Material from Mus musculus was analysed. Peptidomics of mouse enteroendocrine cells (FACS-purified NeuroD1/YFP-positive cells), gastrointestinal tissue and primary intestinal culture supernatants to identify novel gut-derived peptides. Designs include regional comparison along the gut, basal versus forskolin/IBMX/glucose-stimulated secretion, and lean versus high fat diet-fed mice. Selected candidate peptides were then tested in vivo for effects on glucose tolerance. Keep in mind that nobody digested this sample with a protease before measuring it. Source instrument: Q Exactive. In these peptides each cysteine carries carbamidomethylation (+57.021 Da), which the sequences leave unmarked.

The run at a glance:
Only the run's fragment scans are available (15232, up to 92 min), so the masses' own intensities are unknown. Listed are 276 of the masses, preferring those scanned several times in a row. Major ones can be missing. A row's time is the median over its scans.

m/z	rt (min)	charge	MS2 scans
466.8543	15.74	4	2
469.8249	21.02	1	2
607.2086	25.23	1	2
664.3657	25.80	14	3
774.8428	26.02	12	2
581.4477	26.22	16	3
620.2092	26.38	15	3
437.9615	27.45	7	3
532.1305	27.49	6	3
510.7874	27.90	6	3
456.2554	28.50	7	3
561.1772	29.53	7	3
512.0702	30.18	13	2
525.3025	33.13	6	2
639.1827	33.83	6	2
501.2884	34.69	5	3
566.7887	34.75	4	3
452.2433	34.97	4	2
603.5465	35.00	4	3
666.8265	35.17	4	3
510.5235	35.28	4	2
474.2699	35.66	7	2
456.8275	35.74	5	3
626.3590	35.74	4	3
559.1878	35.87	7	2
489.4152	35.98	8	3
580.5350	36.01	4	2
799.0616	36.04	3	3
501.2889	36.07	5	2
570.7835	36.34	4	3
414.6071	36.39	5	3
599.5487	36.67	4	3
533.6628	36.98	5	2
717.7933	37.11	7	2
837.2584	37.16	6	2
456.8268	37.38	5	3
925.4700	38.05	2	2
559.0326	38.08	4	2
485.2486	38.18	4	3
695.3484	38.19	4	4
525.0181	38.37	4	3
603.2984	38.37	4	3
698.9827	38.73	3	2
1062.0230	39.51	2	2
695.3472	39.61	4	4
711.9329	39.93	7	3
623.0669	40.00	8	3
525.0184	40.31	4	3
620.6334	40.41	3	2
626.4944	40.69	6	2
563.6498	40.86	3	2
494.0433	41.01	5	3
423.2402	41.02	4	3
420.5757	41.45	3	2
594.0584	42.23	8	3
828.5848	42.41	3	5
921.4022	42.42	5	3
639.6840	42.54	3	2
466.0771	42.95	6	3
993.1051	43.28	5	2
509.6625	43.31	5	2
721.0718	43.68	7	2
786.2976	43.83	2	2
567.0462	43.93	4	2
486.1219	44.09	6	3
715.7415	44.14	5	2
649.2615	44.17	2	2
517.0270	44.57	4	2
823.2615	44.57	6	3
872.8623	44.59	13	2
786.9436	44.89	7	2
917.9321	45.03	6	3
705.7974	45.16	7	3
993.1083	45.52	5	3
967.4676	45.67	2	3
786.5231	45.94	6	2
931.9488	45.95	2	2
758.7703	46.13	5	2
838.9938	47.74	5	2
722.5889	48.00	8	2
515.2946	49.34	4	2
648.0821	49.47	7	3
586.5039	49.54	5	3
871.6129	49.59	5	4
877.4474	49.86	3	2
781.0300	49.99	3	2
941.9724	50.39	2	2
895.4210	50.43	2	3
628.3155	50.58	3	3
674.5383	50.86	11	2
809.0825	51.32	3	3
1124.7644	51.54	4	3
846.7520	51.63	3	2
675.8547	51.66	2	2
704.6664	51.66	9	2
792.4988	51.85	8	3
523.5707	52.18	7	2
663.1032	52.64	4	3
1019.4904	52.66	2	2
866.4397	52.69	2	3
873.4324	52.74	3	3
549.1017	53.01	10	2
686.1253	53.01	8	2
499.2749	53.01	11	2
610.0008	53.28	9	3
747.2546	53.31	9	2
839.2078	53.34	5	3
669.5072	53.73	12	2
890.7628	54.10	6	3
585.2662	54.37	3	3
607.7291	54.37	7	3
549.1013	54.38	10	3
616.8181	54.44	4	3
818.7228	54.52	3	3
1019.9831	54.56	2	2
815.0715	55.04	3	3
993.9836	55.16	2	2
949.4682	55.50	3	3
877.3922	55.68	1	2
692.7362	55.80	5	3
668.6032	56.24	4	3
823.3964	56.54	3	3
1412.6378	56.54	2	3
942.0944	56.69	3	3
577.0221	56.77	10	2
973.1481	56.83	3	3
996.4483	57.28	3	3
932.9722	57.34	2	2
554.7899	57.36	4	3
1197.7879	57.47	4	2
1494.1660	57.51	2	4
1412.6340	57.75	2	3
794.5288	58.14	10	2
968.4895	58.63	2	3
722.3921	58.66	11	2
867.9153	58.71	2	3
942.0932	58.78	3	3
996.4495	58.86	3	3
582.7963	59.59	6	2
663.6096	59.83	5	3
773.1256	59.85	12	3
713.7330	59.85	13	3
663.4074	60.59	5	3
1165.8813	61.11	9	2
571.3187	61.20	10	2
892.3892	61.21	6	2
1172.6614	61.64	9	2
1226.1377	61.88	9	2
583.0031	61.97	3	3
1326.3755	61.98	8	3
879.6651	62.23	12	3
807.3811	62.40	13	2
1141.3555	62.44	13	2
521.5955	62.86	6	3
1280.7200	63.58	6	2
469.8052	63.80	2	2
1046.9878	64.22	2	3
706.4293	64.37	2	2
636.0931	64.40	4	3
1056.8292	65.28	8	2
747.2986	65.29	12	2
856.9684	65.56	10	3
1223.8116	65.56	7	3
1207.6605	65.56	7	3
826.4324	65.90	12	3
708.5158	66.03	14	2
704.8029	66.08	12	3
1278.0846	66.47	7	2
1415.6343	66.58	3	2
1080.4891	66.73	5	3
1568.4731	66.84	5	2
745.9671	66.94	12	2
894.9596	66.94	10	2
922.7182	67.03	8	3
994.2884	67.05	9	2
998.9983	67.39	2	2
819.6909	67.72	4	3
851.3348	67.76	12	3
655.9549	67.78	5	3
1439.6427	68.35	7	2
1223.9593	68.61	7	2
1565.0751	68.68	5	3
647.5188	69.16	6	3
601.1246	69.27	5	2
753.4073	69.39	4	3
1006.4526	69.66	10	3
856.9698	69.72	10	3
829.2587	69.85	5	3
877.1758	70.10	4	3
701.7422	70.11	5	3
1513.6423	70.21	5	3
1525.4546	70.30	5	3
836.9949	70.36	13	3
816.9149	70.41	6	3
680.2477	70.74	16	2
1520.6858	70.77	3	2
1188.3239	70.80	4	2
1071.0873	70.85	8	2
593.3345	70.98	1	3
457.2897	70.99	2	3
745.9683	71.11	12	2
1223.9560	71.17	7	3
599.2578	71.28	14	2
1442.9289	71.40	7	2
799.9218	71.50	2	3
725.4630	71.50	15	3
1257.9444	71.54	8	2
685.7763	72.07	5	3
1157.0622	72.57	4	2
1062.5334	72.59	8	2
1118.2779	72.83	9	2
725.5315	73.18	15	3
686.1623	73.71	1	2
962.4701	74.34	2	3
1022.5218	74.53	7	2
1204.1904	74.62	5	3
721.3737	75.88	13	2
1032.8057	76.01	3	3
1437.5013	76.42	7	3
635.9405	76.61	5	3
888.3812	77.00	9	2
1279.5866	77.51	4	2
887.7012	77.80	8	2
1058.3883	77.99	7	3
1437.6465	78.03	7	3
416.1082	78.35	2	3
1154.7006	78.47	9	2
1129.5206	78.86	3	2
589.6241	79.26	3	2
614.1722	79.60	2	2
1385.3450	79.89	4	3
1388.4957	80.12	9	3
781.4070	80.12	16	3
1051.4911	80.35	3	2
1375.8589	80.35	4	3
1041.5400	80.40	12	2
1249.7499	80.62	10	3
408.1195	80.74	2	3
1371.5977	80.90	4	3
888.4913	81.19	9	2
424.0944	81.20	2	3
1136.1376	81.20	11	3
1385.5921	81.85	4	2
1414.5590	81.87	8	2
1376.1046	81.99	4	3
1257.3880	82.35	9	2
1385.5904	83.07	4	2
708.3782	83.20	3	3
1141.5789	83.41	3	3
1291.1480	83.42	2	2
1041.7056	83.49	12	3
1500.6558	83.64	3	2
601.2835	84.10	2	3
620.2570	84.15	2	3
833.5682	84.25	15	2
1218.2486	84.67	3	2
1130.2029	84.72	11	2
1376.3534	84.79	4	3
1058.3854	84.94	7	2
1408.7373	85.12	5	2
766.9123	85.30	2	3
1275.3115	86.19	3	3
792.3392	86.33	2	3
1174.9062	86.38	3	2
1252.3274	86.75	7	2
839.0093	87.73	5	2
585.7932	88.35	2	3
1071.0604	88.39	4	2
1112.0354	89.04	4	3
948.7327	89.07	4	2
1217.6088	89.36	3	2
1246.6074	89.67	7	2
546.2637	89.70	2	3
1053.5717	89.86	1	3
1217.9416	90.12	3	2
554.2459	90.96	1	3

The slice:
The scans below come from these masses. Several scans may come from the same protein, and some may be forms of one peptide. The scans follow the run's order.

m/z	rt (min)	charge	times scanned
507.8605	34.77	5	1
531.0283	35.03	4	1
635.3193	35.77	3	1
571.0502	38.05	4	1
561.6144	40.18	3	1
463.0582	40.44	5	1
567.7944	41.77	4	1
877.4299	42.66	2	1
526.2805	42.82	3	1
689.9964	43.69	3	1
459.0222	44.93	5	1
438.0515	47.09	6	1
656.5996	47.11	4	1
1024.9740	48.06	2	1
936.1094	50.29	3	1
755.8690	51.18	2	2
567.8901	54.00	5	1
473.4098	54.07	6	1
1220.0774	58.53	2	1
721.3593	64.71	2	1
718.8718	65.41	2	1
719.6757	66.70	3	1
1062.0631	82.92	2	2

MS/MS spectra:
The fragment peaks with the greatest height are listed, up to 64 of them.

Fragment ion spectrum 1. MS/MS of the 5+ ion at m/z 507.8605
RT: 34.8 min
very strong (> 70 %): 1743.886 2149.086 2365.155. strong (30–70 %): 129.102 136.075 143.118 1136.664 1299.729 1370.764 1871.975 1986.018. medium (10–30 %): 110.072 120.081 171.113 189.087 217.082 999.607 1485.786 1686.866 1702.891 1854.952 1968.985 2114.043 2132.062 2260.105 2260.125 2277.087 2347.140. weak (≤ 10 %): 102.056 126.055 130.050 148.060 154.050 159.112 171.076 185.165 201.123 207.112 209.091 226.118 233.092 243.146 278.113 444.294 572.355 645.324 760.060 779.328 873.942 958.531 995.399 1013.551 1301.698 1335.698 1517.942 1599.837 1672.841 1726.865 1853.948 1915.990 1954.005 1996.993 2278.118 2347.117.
Matched peaks:
y4 444.294
y5 572.355
y9 999.607
y10 1136.664
y11 1299.729
y12 1370.764
y13 1485.786
y14 1599.837
y15 1686.866
y16 1743.886
y17 1871.975
y18 1986.018
y19 2149.086
y20 2278.118
y21 2365.155
b2 171.113
y16-NH3 1726.865
y17-H2O 1853.948
y17-NH3 1854.952
y18-NH3 1968.985
y19-NH3 2132.062
y20-H2O 2260.125
y21-H2O 2347.140
a2 143.118
internal-SE-CO 189.087
internal-SE 217.082
internal-NK 243.146
internal-YN 278.113
E immonium 102.056
H immonium 110.072
Y immonium 136.075
Peptide: AVSEYNKGSNDAYHSRAIQVVRA
Confidence: 0.99
Source protein: Cystatin-C (Cst3, P21460)

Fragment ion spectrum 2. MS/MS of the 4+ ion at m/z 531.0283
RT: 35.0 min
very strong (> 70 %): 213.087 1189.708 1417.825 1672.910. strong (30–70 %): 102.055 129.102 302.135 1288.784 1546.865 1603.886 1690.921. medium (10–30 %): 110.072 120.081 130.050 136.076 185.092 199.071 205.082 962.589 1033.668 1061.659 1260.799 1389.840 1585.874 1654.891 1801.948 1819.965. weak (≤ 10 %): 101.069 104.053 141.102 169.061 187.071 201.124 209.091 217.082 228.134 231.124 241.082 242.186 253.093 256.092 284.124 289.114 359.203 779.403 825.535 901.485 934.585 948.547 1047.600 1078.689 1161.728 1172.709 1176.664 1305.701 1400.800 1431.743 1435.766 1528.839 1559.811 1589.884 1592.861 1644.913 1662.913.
Matched peaks:
y2 205.082
y3 302.135
b2 242.186
b7 825.535
b8 962.589
b9 1061.659
b10 1189.708
b11 1288.784
b12 1417.825
b13 1546.865
b14 1603.886
b15 1690.921
b16 1819.965
y2-H2O 187.071
y3-H2O 284.124
b12-NH3 1400.800
b14-H2O 1585.874
b15-H2O 1672.910
b16-H2O 1801.948
b16-H2O^2+ 901.485
a9 1033.668
a10 1161.728
a12 1389.840
internal-PD-CO 185.092
internal-SE-H2O 199.071
internal-PD 213.087
internal-SE 217.082
internal-VQ 228.134
E immonium 102.055
H immonium 110.072
Peptide: LKVLRSQHVQVEEGSEPDA
Confidence: 0.98
Source protein: Gelsolin (Gsn, P13020)

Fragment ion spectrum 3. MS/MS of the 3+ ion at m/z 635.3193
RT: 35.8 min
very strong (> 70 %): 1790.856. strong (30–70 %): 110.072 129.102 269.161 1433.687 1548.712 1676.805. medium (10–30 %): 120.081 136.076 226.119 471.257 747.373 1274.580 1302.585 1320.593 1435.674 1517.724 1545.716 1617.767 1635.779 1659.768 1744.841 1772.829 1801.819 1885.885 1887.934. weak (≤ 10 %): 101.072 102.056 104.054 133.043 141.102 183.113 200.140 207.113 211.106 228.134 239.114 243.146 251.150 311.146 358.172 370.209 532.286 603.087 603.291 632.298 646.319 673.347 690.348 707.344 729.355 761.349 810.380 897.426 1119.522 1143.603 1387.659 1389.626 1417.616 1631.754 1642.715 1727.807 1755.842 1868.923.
Matched peaks:
y2 269.161
y3 370.209
y5 646.319
y6 761.349
y10 1320.593
y11 1433.687
y12 1548.712
y13 1676.805
y14 1790.856
b2 228.134
b4 471.257
b9 1143.603
b11 1387.659
b13 1635.779
b14 1772.829
y2-H2O 251.150
y10-H2O 1302.585
y13-NH3 1659.768
b2-NH3 211.106
b13-H2O 1617.767
a2 200.140
a14 1744.841
internal-TH 239.114
internal-NK 243.146
internal-NKD 358.172
E immonium 102.056
H immonium 110.072
F immonium 120.081
C(cam) immonium 133.043
Peptide: INKDIRCKDDEFTHL
Confidence: 0.99
Source protein: Calreticulin (Calr, P14211)

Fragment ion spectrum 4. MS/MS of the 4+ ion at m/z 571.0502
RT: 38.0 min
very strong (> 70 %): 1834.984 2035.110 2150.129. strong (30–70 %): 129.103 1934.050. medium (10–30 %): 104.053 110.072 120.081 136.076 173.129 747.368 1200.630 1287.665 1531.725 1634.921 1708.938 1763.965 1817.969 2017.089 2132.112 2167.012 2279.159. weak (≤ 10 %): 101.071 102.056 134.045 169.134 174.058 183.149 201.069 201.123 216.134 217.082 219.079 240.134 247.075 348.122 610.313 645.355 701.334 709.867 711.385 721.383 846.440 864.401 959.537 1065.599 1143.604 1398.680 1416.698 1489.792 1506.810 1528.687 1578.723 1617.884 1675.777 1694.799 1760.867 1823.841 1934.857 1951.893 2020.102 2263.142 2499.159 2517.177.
Matched peaks:
y8 1065.599
y12 1506.810
y13 1634.921
y14 1763.965
y15 1834.984
y16 1934.050
y16^3+ 645.355
y17 2035.110
y18 2150.129
b2 247.075
b3 348.122
b14^2+ 846.440
y11-NH3^2+ 709.867
y12-NH3 1489.792
y13-NH3 1617.884
y15-NH3 1817.969
y17-H2O 2017.089
y18-H2O 2132.112
a2 219.079
internal-TV-CO 173.129
internal-TV 201.123
internal-KS 216.134
internal-DT 217.082
Q immonium 101.071
E immonium 102.056
M immonium 104.053
Y immonium 136.076
Peptide: MDTVAEKALQEYRRKSRAE
Confidence: 0.99
Source protein: Clusterin (Clu, Q06890)

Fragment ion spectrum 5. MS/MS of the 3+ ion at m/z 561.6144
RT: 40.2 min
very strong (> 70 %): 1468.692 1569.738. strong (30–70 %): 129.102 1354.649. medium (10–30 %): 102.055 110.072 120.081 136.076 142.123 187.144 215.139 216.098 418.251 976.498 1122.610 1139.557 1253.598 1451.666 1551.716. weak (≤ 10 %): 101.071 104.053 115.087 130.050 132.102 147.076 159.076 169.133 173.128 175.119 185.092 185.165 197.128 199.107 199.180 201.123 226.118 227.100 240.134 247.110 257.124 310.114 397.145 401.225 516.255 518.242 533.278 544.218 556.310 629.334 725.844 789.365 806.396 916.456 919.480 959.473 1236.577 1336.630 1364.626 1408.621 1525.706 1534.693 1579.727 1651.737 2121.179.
Matched peaks:
y1 175.119
y3 418.251
y4 533.278
y6 806.396
y7 919.480
y8 976.498
y9 1139.557
y10 1253.598
y11 1354.649
y12 1468.692
y13 1569.738
b2 215.139
y3-NH3 401.225
y4-NH3 516.255
y5-NH3 629.334
y6-NH3 789.365
y8-NH3 959.473
y10-NH3 1236.577
y11-H2O 1336.630
y12-NH3 1451.666
y12-H2O^2+ 725.844
y13-H2O 1551.716
b2-H2O 197.128
a2 187.144
internal-TN 216.098
Y immonium 136.076
Peptide: ITNTNYGICLDSRR
Confidence: 0.99
Source protein: Colipase (Clps, Q9CQC2)

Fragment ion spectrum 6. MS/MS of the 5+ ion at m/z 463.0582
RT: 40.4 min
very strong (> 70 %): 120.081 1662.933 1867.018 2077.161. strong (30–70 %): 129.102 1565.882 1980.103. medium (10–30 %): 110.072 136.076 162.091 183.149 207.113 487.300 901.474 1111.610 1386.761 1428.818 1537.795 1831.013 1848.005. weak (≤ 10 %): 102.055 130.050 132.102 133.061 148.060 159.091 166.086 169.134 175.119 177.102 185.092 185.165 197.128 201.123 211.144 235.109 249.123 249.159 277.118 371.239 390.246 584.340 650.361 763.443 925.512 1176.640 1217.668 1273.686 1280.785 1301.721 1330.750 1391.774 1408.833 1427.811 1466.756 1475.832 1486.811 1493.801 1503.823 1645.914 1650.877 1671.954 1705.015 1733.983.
Matched peaks:
y1 175.119
y3 390.246
y4 487.300
y5 650.361
y6 763.443
y11 1428.818
y12 1565.882
y13 1662.933
y15 1867.018
y16 1980.103
y17 2077.161
b2 235.109
y13-NH3 1645.914
a2 207.113
internal-PI-CO 183.149
internal-SP 185.092
internal-PI 211.144
H immonium 110.072
F immonium 120.081
Y immonium 136.076
Peptide: FSPIGFPHKRPHFLYPKSR
Confidence: 0.99
Source protein: Clusterin (Clu, Q06890)

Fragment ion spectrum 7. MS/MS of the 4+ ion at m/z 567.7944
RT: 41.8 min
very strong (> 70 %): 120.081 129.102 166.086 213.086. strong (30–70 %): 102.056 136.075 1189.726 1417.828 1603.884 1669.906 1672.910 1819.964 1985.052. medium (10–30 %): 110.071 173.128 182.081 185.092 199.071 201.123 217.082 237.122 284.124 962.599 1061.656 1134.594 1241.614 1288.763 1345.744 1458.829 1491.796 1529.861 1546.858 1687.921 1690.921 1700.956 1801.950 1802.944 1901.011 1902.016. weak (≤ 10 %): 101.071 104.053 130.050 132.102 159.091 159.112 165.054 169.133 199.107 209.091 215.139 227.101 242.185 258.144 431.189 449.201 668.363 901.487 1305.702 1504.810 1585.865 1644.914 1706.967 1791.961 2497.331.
Against scan 2, the neutral mass is about 147.06 Da heavier. Recurring here: scan 2's b8, b9, b10, b12, b13, b14, b15 and b16. Moved by the same mass: scan 2's y3 to 449.201 (y4 here).
Matched peaks:
y1 166.086
y2 237.122
y4 449.201
b2 242.185
b8 962.599
b9 1061.656
b10 1189.726
b12 1417.828
b13 1546.858
b14 1603.884
b15 1690.921
b16 1819.964
y4-H2O 431.189
b14-H2O 1585.865
b15-H2O 1672.910
b16-H2O 1801.950
b16-NH3 1802.944
b16-H2O^2+ 901.487
a16 1791.961
internal-PD-CO 185.092
internal-SE-H2O 199.071
internal-EP-CO 199.107
internal-EP-H2O 209.091
internal-PD 213.086
internal-SE 217.082
internal-EP 227.101
internal-PDA 284.124
Q immonium 101.071
E immonium 102.056
H immonium 110.071
F immonium 120.081
Peptide: LKVLRSQHVQVEEGSEPDAF
Confidence: 0.99
Source protein: Gelsolin (Gsn, P13020)

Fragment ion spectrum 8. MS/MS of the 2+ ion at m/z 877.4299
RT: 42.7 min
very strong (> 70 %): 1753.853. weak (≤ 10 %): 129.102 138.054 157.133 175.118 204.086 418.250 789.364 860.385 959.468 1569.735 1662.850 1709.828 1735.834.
Relative to scan 5, the neutral mass is about 71.02 Da heavier. Shared peaks include that scan's y1, y3 and y13.
Matched peaks:
y1 175.118
y3 418.250
y13 1569.735
y6-NH3 789.364
y8-NH3 959.468
a2 157.133
Peptide: AITNTNYGICLDSRR
Confidence: 0.60
Source protein: Colipase (Clps, Q9CQC2), if the peptide is right

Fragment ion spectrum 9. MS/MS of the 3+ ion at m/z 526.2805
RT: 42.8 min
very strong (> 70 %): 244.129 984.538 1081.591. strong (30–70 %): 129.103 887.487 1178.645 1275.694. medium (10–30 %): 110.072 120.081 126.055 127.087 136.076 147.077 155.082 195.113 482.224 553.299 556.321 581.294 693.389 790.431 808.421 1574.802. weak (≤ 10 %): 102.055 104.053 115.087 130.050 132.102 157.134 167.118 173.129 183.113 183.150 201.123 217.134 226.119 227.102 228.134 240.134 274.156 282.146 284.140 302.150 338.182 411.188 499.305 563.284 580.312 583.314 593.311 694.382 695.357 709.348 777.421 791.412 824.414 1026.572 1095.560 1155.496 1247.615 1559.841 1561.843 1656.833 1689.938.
Matched peaks:
y5 499.305
y6 556.321
y8 790.431
y9 887.487
y10 984.538
y11 1081.591
y12 1178.645
y13 1275.694
b2 155.082
b3 302.150
b6 593.311
b3-H2O 284.140
a2 127.087
a3 274.156
internal-PP-CO 167.118
internal-PP 195.113
internal-GIG 228.134
H immonium 110.072
F immonium 120.081
Peptide: GPFPPPPPPHGPGIGR
Confidence: 0.90
Source protein: Submaxillary gland androgen-regulated protein 3A (Smr3a, Q61900)

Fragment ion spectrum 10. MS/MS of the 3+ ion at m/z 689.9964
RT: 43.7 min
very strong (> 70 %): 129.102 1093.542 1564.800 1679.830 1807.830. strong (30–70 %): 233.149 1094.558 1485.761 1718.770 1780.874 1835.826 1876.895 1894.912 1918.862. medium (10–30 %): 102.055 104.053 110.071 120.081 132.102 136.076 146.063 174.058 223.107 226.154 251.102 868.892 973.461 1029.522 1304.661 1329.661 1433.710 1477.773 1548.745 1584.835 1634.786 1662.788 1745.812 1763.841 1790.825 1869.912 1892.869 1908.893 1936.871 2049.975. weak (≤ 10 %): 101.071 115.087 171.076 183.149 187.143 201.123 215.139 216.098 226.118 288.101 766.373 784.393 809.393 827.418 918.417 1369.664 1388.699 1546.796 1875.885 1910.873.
Matched peaks:
y1 132.102
y2 233.149
y14 1477.773
y15 1564.800
y16 1679.830
y17 1780.874
y18 1894.912
b1 174.058
b2 288.101
b17 1835.826
b17^2+ 918.417
b18 1936.871
y2-H2O 215.139
y15-H2O 1546.796
y16-NH3 1662.788
y17-NH3 1763.841
y18-H2O 1876.895
b18-H2O 1918.862
a1 146.063
a17 1807.830
internal-VT 201.123
internal-NT 216.098
M immonium 104.053
Peptide: (+42.01)-MNTDSGGCARKRAAMSVTL
Confidence: 0.90
Source protein: Sorbin and SH3 domain-containing protein 2 (Sorbs2, Q3UTJ2)

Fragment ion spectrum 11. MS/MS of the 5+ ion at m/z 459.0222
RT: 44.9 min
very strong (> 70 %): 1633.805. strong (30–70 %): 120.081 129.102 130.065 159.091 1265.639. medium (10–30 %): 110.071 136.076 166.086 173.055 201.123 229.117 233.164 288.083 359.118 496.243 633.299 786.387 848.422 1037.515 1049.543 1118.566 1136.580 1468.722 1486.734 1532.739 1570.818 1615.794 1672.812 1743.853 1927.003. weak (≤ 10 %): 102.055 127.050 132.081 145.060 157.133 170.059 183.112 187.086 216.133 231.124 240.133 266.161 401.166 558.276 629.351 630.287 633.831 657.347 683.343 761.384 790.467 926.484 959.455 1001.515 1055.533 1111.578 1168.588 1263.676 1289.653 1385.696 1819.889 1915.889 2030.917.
Matched peaks:
y1 166.086
y4 496.243
y5 633.299
y6 761.384
y7 848.422
y12 1532.739
y13 1633.805
y14 1819.889
b2 229.117
b4 401.166
y8-H2O 959.455
y13-H2O 1615.794
a2 201.123
internal-DG-CO 145.060
internal-DG 173.055
internal-SK 216.133
internal-KH 266.161
internal-DGD 288.083
internal-DGDA 359.118
internal-WTNR 558.276
E immonium 102.055
H immonium 110.071
F immonium 120.081
W immonium 159.091
Peptide: LDGDAWTNRWVESKHKSDF
Confidence: 0.99
Source protein: Calreticulin (Calr, P14211)

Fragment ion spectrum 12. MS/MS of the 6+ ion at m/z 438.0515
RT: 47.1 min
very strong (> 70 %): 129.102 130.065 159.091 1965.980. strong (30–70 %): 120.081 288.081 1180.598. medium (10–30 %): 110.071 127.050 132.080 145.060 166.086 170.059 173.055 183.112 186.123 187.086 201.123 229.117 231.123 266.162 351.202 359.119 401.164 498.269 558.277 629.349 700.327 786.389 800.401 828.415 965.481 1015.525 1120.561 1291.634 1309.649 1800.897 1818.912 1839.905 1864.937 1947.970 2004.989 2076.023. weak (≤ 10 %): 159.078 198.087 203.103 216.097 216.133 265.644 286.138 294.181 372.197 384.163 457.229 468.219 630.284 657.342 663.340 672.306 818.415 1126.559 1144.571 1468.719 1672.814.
Relative to scan 11, this peptide measures about 332.19 Da heavier. Shared peaks include scan 11's b2, b4 and y1. Moved by the same mass: scan 11's y4 to 828.415 (y7 here), y5 to 965.481 (y8 here), y7 to 1180.598 (y10 here), y12 to 1864.937 (y15 here), y13 to 1965.980 (y16 here).
Matched peaks:
y1 166.086
y2 294.181
y3 351.202
y4 498.269
y6 700.327
y7 828.415
y8 965.481
y10 1180.598
y11 1309.649
y15 1864.937
y16 1965.980
b2 229.117
b3 286.138
b4 401.164
y11-H2O 1291.634
y16-H2O 1947.970
a2 201.123
internal-DG-CO 145.060
internal-DG 173.055
internal-GK 186.123
internal-TN-H2O 198.087
internal-TN 216.097
internal-SK 216.133
internal-KH 266.162
internal-DGD 288.081
internal-DGDA 359.119
internal-TNR 372.197
internal-NRW 457.229
internal-HKSD 468.219
internal-WTNR 558.277
H immonium 110.071
F immonium 120.081
W immonium 159.091
Peptide: LDGDAWTNRWVESKHKSDFGKF
Confidence: 0.99
Source protein: Calreticulin (Calr, P14211)

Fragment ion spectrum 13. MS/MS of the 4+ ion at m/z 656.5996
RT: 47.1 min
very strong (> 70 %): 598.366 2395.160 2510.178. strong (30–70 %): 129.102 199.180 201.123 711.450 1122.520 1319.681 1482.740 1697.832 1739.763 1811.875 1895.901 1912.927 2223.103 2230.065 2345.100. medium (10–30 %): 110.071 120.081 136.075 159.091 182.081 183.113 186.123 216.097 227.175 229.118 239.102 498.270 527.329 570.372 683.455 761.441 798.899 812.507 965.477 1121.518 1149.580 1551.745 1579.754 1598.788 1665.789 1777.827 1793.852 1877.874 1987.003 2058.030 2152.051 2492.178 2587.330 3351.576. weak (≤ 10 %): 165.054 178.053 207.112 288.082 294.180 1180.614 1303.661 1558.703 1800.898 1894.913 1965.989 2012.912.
Matched peaks:
y6 761.441
y9 1149.580
y11 1319.681
y12 1482.740
y13^2+ 798.899
y14 1697.832
y15 1811.875
y16 1912.927
b5 527.329
b6 598.366
b7 711.450
b8 812.507
y13-NH3 1579.754
y15-H2O 1793.852
y16-H2O 1894.913
y16-NH3 1895.901
a6 570.372
a7 683.455
Y immonium 136.075
Peptide: RSIIGAITNTNYGICLDSRRSKQ
Confidence: 0.90
Source protein: Colipase (Clps, Q9CQC2)

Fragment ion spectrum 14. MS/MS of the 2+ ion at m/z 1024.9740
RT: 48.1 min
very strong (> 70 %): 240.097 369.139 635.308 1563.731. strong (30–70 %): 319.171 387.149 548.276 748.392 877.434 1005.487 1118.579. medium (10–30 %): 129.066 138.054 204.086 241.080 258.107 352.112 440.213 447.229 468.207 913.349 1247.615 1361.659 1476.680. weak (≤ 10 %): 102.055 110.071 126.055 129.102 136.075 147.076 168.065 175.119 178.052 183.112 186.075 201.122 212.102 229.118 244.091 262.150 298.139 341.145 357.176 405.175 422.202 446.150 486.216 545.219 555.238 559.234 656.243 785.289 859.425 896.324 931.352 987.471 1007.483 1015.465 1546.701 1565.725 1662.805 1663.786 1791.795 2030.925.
Matched peaks:
y1 175.119
y2 262.150
y3 319.171
y4 447.229
y5 548.276
y6 635.308
y7 748.392
y8 877.434
y9 1005.487
y10 1118.579
y11 1247.615
y12 1361.659
y13 1476.680
y14 1563.731
b2 258.107
b3 387.149
b4 486.216
b8 931.352
y8-H2O 859.425
y14-NH3 1546.701
b2-H2O 240.097
b2-NH3 241.080
b3-H2O 369.139
b4-H2O 468.207
b5-H2O 555.238
b7-NH3 785.289
b8-H2O 913.349
a1 102.055
internal-LS-H2O 183.112
internal-LS 201.122
internal-EV 229.118
internal-NE 244.091
internal-QEV 357.176
internal-SDNE 446.150
Peptide: EQEVSDNELQELSTQGSR
Confidence: 0.99
Source protein: Clusterin (Clu, Q06890)

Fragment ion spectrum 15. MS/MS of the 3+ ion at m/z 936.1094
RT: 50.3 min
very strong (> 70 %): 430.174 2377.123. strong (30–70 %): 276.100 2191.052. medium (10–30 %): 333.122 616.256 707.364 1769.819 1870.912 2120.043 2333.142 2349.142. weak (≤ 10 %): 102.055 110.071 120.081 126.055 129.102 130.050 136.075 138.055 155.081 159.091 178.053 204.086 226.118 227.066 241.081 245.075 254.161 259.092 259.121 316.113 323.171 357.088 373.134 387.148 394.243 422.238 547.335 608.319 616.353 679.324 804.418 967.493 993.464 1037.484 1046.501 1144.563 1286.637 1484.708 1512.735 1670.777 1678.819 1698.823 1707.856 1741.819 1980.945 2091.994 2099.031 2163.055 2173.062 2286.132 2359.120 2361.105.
Matched peaks:
y2 276.100
y3 333.122
y4 430.174
y5 616.256
y9 1037.484
b2 254.161
b5 547.335
b6 707.364
b7 804.418
b11 1286.637
b13 1512.735
b15 1769.819
b18 2091.994
b18^2+ 1046.501
b19 2191.052
b20 2377.123
b19-H2O 2173.062
b20-H2O 2359.120
a15 1741.819
a19 2163.055
a20 2349.142
internal-PG 155.081
internal-PQ 226.118
internal-PPQ 323.171
internal-PPQV 422.238
internal-PPQVW 608.319
internal-PCPPQV 679.324
E immonium 102.055
W immonium 159.091
Peptide: RPPPVCPPPKCPEPCPPQVWPGPC
Confidence: 0.99
Source protein: Small proline-rich protein 2A1 (Sprr2a1, Q9CQK8)

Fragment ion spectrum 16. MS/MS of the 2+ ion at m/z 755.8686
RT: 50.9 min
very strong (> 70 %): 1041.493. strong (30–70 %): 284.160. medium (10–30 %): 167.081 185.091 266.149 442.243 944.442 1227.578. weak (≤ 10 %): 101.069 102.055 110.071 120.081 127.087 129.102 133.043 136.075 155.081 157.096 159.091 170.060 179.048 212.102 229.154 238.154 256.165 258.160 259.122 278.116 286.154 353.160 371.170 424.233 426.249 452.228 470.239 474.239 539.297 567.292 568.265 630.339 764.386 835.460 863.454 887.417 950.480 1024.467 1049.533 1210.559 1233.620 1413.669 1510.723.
Matched peaks:
y1 179.048
y2 278.116
y4 474.239
y5 630.339
y7 887.417
y8 944.442
y9 1041.493
y10 1227.578
y12 1413.669
b2 185.091
b3 284.160
b4 470.239
b5 567.292
b11 1233.620
y9-NH3 1024.467
y10-NH3 1210.559
b2-H2O 167.081
b3-H2O 266.149
b4-H2O 452.228
a2 157.096
a3 256.165
a4 442.243
a5 539.297
precursor 1510.723
internal-PG-CO 127.087
internal-PG 155.081
internal-VW-CO 258.160
internal-VW 286.154
internal-PGPCR 568.265
C(cam) immonium 133.043
W immonium 159.091
Peptide: PSVWPGPCRPVVC
Confidence: 0.99
Source protein: Small proline-rich protein 2A1 (Sprr2a1, Q9CQK8)

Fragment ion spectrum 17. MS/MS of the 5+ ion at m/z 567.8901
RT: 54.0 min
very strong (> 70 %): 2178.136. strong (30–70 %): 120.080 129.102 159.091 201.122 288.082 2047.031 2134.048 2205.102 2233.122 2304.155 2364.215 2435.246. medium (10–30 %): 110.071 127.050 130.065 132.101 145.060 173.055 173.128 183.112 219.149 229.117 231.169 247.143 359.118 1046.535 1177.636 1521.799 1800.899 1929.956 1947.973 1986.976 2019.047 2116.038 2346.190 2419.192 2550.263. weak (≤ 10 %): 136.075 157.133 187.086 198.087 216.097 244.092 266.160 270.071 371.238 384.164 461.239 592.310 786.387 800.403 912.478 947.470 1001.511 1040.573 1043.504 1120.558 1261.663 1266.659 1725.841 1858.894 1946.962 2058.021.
Relative to scan 12, this peptide measures about 212.15 Da heavier. Shared peaks include that scan's b2. Shifted by that mass: scan 12's y6 to 912.478 (y8 here), y7 to 1040.573 (y9 here), y8 to 1177.636 (y10 here), y11 to 1521.799 (y13 here), y16 to 2178.136 (y18 here).
Matched peaks:
y1 132.101
y2 231.169
y8 912.478
y9 1040.573
y10 1177.636
y13 1521.799
y18 2178.136
y19 2364.215
y20 2435.246
y21 2550.263
b2 229.117
y19-H2O 2346.190
a2 201.122
internal-GDA 244.092
internal-DGD 288.082
internal-DGDA 359.118
H immonium 110.071
F immonium 120.080
W immonium 159.091
Peptide: LDGDAWTNRWVESKHKSDFGKFVL
Confidence: 0.90
Source protein: Calreticulin (Calr, P14211)

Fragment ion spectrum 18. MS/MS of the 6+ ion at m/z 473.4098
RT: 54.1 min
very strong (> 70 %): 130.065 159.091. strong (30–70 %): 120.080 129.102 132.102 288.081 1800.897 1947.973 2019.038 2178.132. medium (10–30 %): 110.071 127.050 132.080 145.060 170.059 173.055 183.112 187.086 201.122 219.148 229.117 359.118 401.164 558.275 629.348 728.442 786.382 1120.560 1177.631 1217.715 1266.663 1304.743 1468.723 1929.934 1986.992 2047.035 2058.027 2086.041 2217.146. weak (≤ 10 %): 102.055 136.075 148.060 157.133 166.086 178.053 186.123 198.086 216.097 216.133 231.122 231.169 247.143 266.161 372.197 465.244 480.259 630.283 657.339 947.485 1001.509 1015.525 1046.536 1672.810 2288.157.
Same neutral mass as scan 17, in a different charge state and at about the same time. Shared peaks include scan 17's b2, y1, y2, y10 and y18.
Matched peaks:
y1 132.102
y2 231.169
y10 1177.631
y18 2178.132
b2 229.117
b4 401.164
a2 201.122
internal-DGD 288.081
internal-DGDA 359.118
internal-TNR 372.197
internal-FGKF 480.259
internal-WTNR 558.275
E immonium 102.055
H immonium 110.071
F immonium 120.080
W immonium 159.091
Peptide: LDGDAWTNRWVESKHKSDFGKFVL
Confidence: 0.90
Source protein: Calreticulin (Calr, P14211)

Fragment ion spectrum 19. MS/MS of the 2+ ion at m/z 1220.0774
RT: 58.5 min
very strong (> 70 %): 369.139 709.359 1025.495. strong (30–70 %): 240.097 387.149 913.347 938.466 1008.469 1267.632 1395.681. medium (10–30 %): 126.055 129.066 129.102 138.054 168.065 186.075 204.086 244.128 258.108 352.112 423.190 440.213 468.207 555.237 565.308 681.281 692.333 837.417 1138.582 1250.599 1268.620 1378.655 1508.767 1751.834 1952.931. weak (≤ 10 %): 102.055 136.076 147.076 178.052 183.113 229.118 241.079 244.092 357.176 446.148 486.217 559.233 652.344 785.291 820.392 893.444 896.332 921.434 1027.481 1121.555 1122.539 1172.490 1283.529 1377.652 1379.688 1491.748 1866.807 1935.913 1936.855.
Against scan 14, the neutral mass is about 390.21 Da heavier. Recurring here: scan 14's b2, b3 and b4. Moved by the same mass: that scan's y2 to 652.344 (y5 here), y4 to 837.417 (y7 here), y5 to 938.466 (y8 here), y6 to 1025.495 (y9 here), y7 to 1138.582 (y10 here).
Matched peaks:
y4 565.308
y5 652.344
y6 709.359
y7 837.417
y8 938.466
y9 1025.495
y10 1138.582
y11 1267.632
y12 1395.681
y13 1508.767
y15 1751.834
b2 258.108
b3 387.149
b4 486.217
y2-NH3 229.118
y6-NH3 692.333
y7-NH3 820.392
y8-NH3 921.434
y9-NH3 1008.469
y10-NH3 1121.555
y11-NH3 1250.599
y12-NH3 1378.655
y13-NH3 1491.748
y17-H2O 1935.913
b2-H2O 240.097
b2-NH3 241.079
b3-H2O 369.139
b4-H2O 468.207
b5-H2O 555.237
b7-NH3 785.291
b8-H2O 913.347
b11-H2O 1283.529
a1 102.055
internal-NE 244.092
internal-QEV 357.176
internal-SDNE 446.148
Y immonium 136.076
Peptide: EQEVSDNELQELSTQGSRYIN
Confidence: 0.90
Source protein: Clusterin (Clu, Q06890)

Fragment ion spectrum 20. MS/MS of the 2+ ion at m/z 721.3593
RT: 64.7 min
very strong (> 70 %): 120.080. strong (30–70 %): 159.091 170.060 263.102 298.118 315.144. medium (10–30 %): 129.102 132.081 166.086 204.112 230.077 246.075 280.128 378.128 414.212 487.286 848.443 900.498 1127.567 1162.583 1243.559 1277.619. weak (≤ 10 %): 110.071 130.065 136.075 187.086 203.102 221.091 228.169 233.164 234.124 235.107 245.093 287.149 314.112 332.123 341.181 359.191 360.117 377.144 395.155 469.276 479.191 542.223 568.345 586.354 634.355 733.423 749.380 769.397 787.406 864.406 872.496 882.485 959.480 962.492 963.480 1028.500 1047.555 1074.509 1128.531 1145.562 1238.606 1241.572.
Matched peaks:
y1 166.086
y2 280.128
y3 395.155
y4 542.223
y9 1028.500
y10 1127.567
b2 315.144
b3 414.212
b7 787.406
b8 900.498
b9 1047.555
b10 1162.583
y2-NH3 263.102
y3-H2O 377.144
y3-NH3 378.128
y11-NH3 1238.606
b2-NH3 298.118
b7-H2O 769.397
b8-H2O 882.485
b10-NH3 1145.562
a2 287.149
a8 872.496
internal-VK 228.169
internal-DN 230.077
internal-SGTI 359.191
F immonium 120.080
W immonium 159.091
Peptide: WQVKSGTIFDNF
Confidence: 0.99
Source protein: Calreticulin (Calr, P14211)

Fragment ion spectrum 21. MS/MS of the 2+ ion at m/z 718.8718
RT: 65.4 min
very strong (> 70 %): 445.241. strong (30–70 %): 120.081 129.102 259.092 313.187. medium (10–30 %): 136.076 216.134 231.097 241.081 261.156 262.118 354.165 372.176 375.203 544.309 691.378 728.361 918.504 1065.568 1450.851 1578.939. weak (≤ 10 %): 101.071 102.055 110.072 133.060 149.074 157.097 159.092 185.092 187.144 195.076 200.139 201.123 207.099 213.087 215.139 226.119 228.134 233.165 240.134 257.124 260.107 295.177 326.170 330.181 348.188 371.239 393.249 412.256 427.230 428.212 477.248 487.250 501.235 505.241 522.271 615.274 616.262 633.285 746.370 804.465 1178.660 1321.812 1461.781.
Matched peaks:
y1 133.060
y2 261.156
y3 348.188
y4 445.241
y5 544.309
y6 691.378
y7 804.465
y8 918.504
y9 1065.568
y10 1178.660
b2 259.092
b3 372.176
b5 633.285
b6 746.370
y3-H2O 330.181
y4-H2O 427.230
y4-NH3 428.212
b2-H2O 241.081
b3-H2O 354.165
b4-H2O 501.235
b5-H2O 615.274
b5-NH3 616.262
b6-H2O 728.361
a1 102.055
a2 231.097
internal-PS-CO 157.097
internal-PS 185.092
internal-NI-CO 200.139
internal-SK 216.134
internal-NI 228.134
internal-FN 262.118
internal-PSK-H2O 295.177
internal-PSK 313.187
internal-IFN 375.203
internal-VPSK 412.256
internal-FNIF 522.271
F immonium 120.081
Peptide: EEIFNIFVPSKN
Confidence: 0.99
Source protein: Gastrokine-2 (Gkn2, Q9CQS6)

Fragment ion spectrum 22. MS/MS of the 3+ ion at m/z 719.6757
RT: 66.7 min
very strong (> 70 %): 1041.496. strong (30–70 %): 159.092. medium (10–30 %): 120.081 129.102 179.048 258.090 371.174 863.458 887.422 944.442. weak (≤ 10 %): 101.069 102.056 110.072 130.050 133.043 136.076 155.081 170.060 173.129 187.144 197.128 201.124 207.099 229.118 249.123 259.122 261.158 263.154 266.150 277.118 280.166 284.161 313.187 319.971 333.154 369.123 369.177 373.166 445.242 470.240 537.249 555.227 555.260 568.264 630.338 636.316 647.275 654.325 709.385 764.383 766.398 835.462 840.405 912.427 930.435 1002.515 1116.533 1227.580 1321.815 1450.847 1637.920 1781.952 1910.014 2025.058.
Against scan 16, the neutral mass is about 646.28 Da heavier. Recurring here: that scan's y1, y5, y7, y8, y9 and y10. Shifted by that mass: scan 16's b3 to 930.435 (b8 here).
Matched peaks:
y1 179.048
y5 630.338
y7 887.422
y8 944.442
y9 1041.496
y10 1227.580
b2 277.118
b8 930.435
b8-H2O 912.427
a2 249.123
internal-PG 155.081
internal-PV 197.128
internal-PC 258.090
internal-PSV-H2O 266.150
internal-PSV 284.161
internal-PCL 371.174
internal-PSVW 470.240
internal-PCLPS 555.260
internal-PGPCR 568.264
internal-PCLPSV 654.325
internal-PCRPVV 709.385
E immonium 102.056
F immonium 120.081
C(cam) immonium 133.043
W immonium 159.092
Peptide: FEPCLPSVWPGPCRPVVC
Confidence: 0.90
Source protein: Small proline-rich protein 2A1 (Sprr2a1, Q9CQK8)

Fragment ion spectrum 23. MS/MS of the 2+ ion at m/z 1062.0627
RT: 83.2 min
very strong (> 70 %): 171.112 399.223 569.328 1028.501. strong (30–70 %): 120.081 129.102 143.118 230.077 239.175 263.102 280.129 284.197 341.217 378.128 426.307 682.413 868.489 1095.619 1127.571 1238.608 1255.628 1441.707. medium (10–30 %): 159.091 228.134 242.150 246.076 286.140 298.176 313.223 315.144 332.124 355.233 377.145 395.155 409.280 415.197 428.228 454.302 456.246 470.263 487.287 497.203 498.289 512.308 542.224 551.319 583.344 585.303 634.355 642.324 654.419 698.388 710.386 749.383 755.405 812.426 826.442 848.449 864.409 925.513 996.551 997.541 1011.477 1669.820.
Against scan 20, this peptide measures about 681.41 Da heavier. Recurring here: that scan's y2, y3, y4, y9 and y10. Shifted by that mass: scan 20's b2 to 996.551 (b9 here), b3 to 1095.619 (b10 here).
Matched peaks:
y2 280.129
y3 395.155
y4 542.224
y9 1028.501
y10 1127.571
y11 1255.628
y12 1441.707
y14 1669.820
b2 171.112
b3 284.197
b4 341.217
b5 454.302
b6 569.328
b7 682.413
b8 868.489
b9 996.551
b10 1095.619
y2-NH3 263.102
y3-H2O 377.145
y3-NH3 378.128
y9-NH3 1011.477
y11-NH3 1238.608
b6-H2O 551.319
a2 143.118
a4 313.223
a5 426.307
a7 654.419
internal-QV 228.134
internal-DN 230.077
internal-GLD 286.140
internal-WQ 315.144
internal-LGLD 399.223
internal-DLW 415.197
internal-LWQ 428.228
F immonium 120.081
W immonium 159.091
Peptide: AVLGLDLWQVKSGTIFDNF
Confidence: 0.99
Source protein: Calreticulin (Calr, P14211)

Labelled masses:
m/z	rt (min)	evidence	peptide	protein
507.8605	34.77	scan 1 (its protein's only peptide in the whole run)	AVSEYNKGSNDAYHSRAIQVVRA	Cst3 (rests on one peptide)
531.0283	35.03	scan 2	LKVLRSQHVQVEEGSEPDA	Gsn
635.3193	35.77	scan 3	INKDIRCKDDEFTHL	Calr
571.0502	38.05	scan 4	MDTVAEKALQEYRRKSRAE	Clu
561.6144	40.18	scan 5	ITNTNYGICLDSRR	Clps
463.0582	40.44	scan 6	FSPIGFPHKRPHFLYPKSR	Clu
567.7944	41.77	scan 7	LKVLRSQHVQVEEGSEPDAF	Gsn
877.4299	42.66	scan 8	AITNTNYGICLDSRR (uncertain)	Clps, if the peptide is right
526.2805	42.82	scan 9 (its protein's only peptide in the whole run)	GPFPPPPPPHGPGIGR	Smr3a (rests on one peptide)
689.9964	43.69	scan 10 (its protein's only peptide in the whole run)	(+42.01)-MNTDSGGCARKRAAMSVTL	Sorbs2 (rests on one peptide)
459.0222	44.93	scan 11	LDGDAWTNRWVESKHKSDF	Calr
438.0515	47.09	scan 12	LDGDAWTNRWVESKHKSDFGKF	Calr
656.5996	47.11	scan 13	RSIIGAITNTNYGICLDSRRSKQ	Clps
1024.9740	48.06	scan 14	EQEVSDNELQELSTQGSR	Clu
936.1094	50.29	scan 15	RPPPVCPPPKCPEPCPPQVWPGPC	Sprr2a1
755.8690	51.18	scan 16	PSVWPGPCRPVVC	Sprr2a1
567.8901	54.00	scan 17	LDGDAWTNRWVESKHKSDFGKFVL	Calr
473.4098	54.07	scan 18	LDGDAWTNRWVESKHKSDFGKFVL	Calr
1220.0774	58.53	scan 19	EQEVSDNELQELSTQGSRYIN	Clu
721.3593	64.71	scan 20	WQVKSGTIFDNF	Calr
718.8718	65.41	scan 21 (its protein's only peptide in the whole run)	EEIFNIFVPSKN	Gkn2 (rests on one peptide)
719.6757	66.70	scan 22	FEPCLPSVWPGPCRPVVC	Sprr2a1
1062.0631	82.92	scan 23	AVLGLDLWQVKSGTIFDNF	Calr

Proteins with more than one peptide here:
- Scans 2 and 7: 2 peptides of Gelsolin (Gsn, P13020). These scans cover residues 620-639 of its 780 residues.
- Scans 3, 11, 12, 17, 18, 20 and 23: 6 peptides of Calreticulin (Calr, P14211). These scans cover residues 28-51, 157-171 and 312-330 of its 416 residues.
- Scans 4, 6, 14 and 19: 4 peptides of Clusterin (Clu, Q06890). These scans cover residues 22-42, 205-223 and 430-448 of its 448 residues.
- Scans 5 and 13: 2 peptides of Colipase (Clps, Q9CQC2). These scans cover residues 91-113 of its 113 residues. Scan 8 may belong here too.
- Scans 15, 16 and 22: 3 peptides of Small proline-rich protein 2A1 (Sprr2a1, Q9CQK8). These scans cover residues 13-36 and 42-59 of its 83 residues.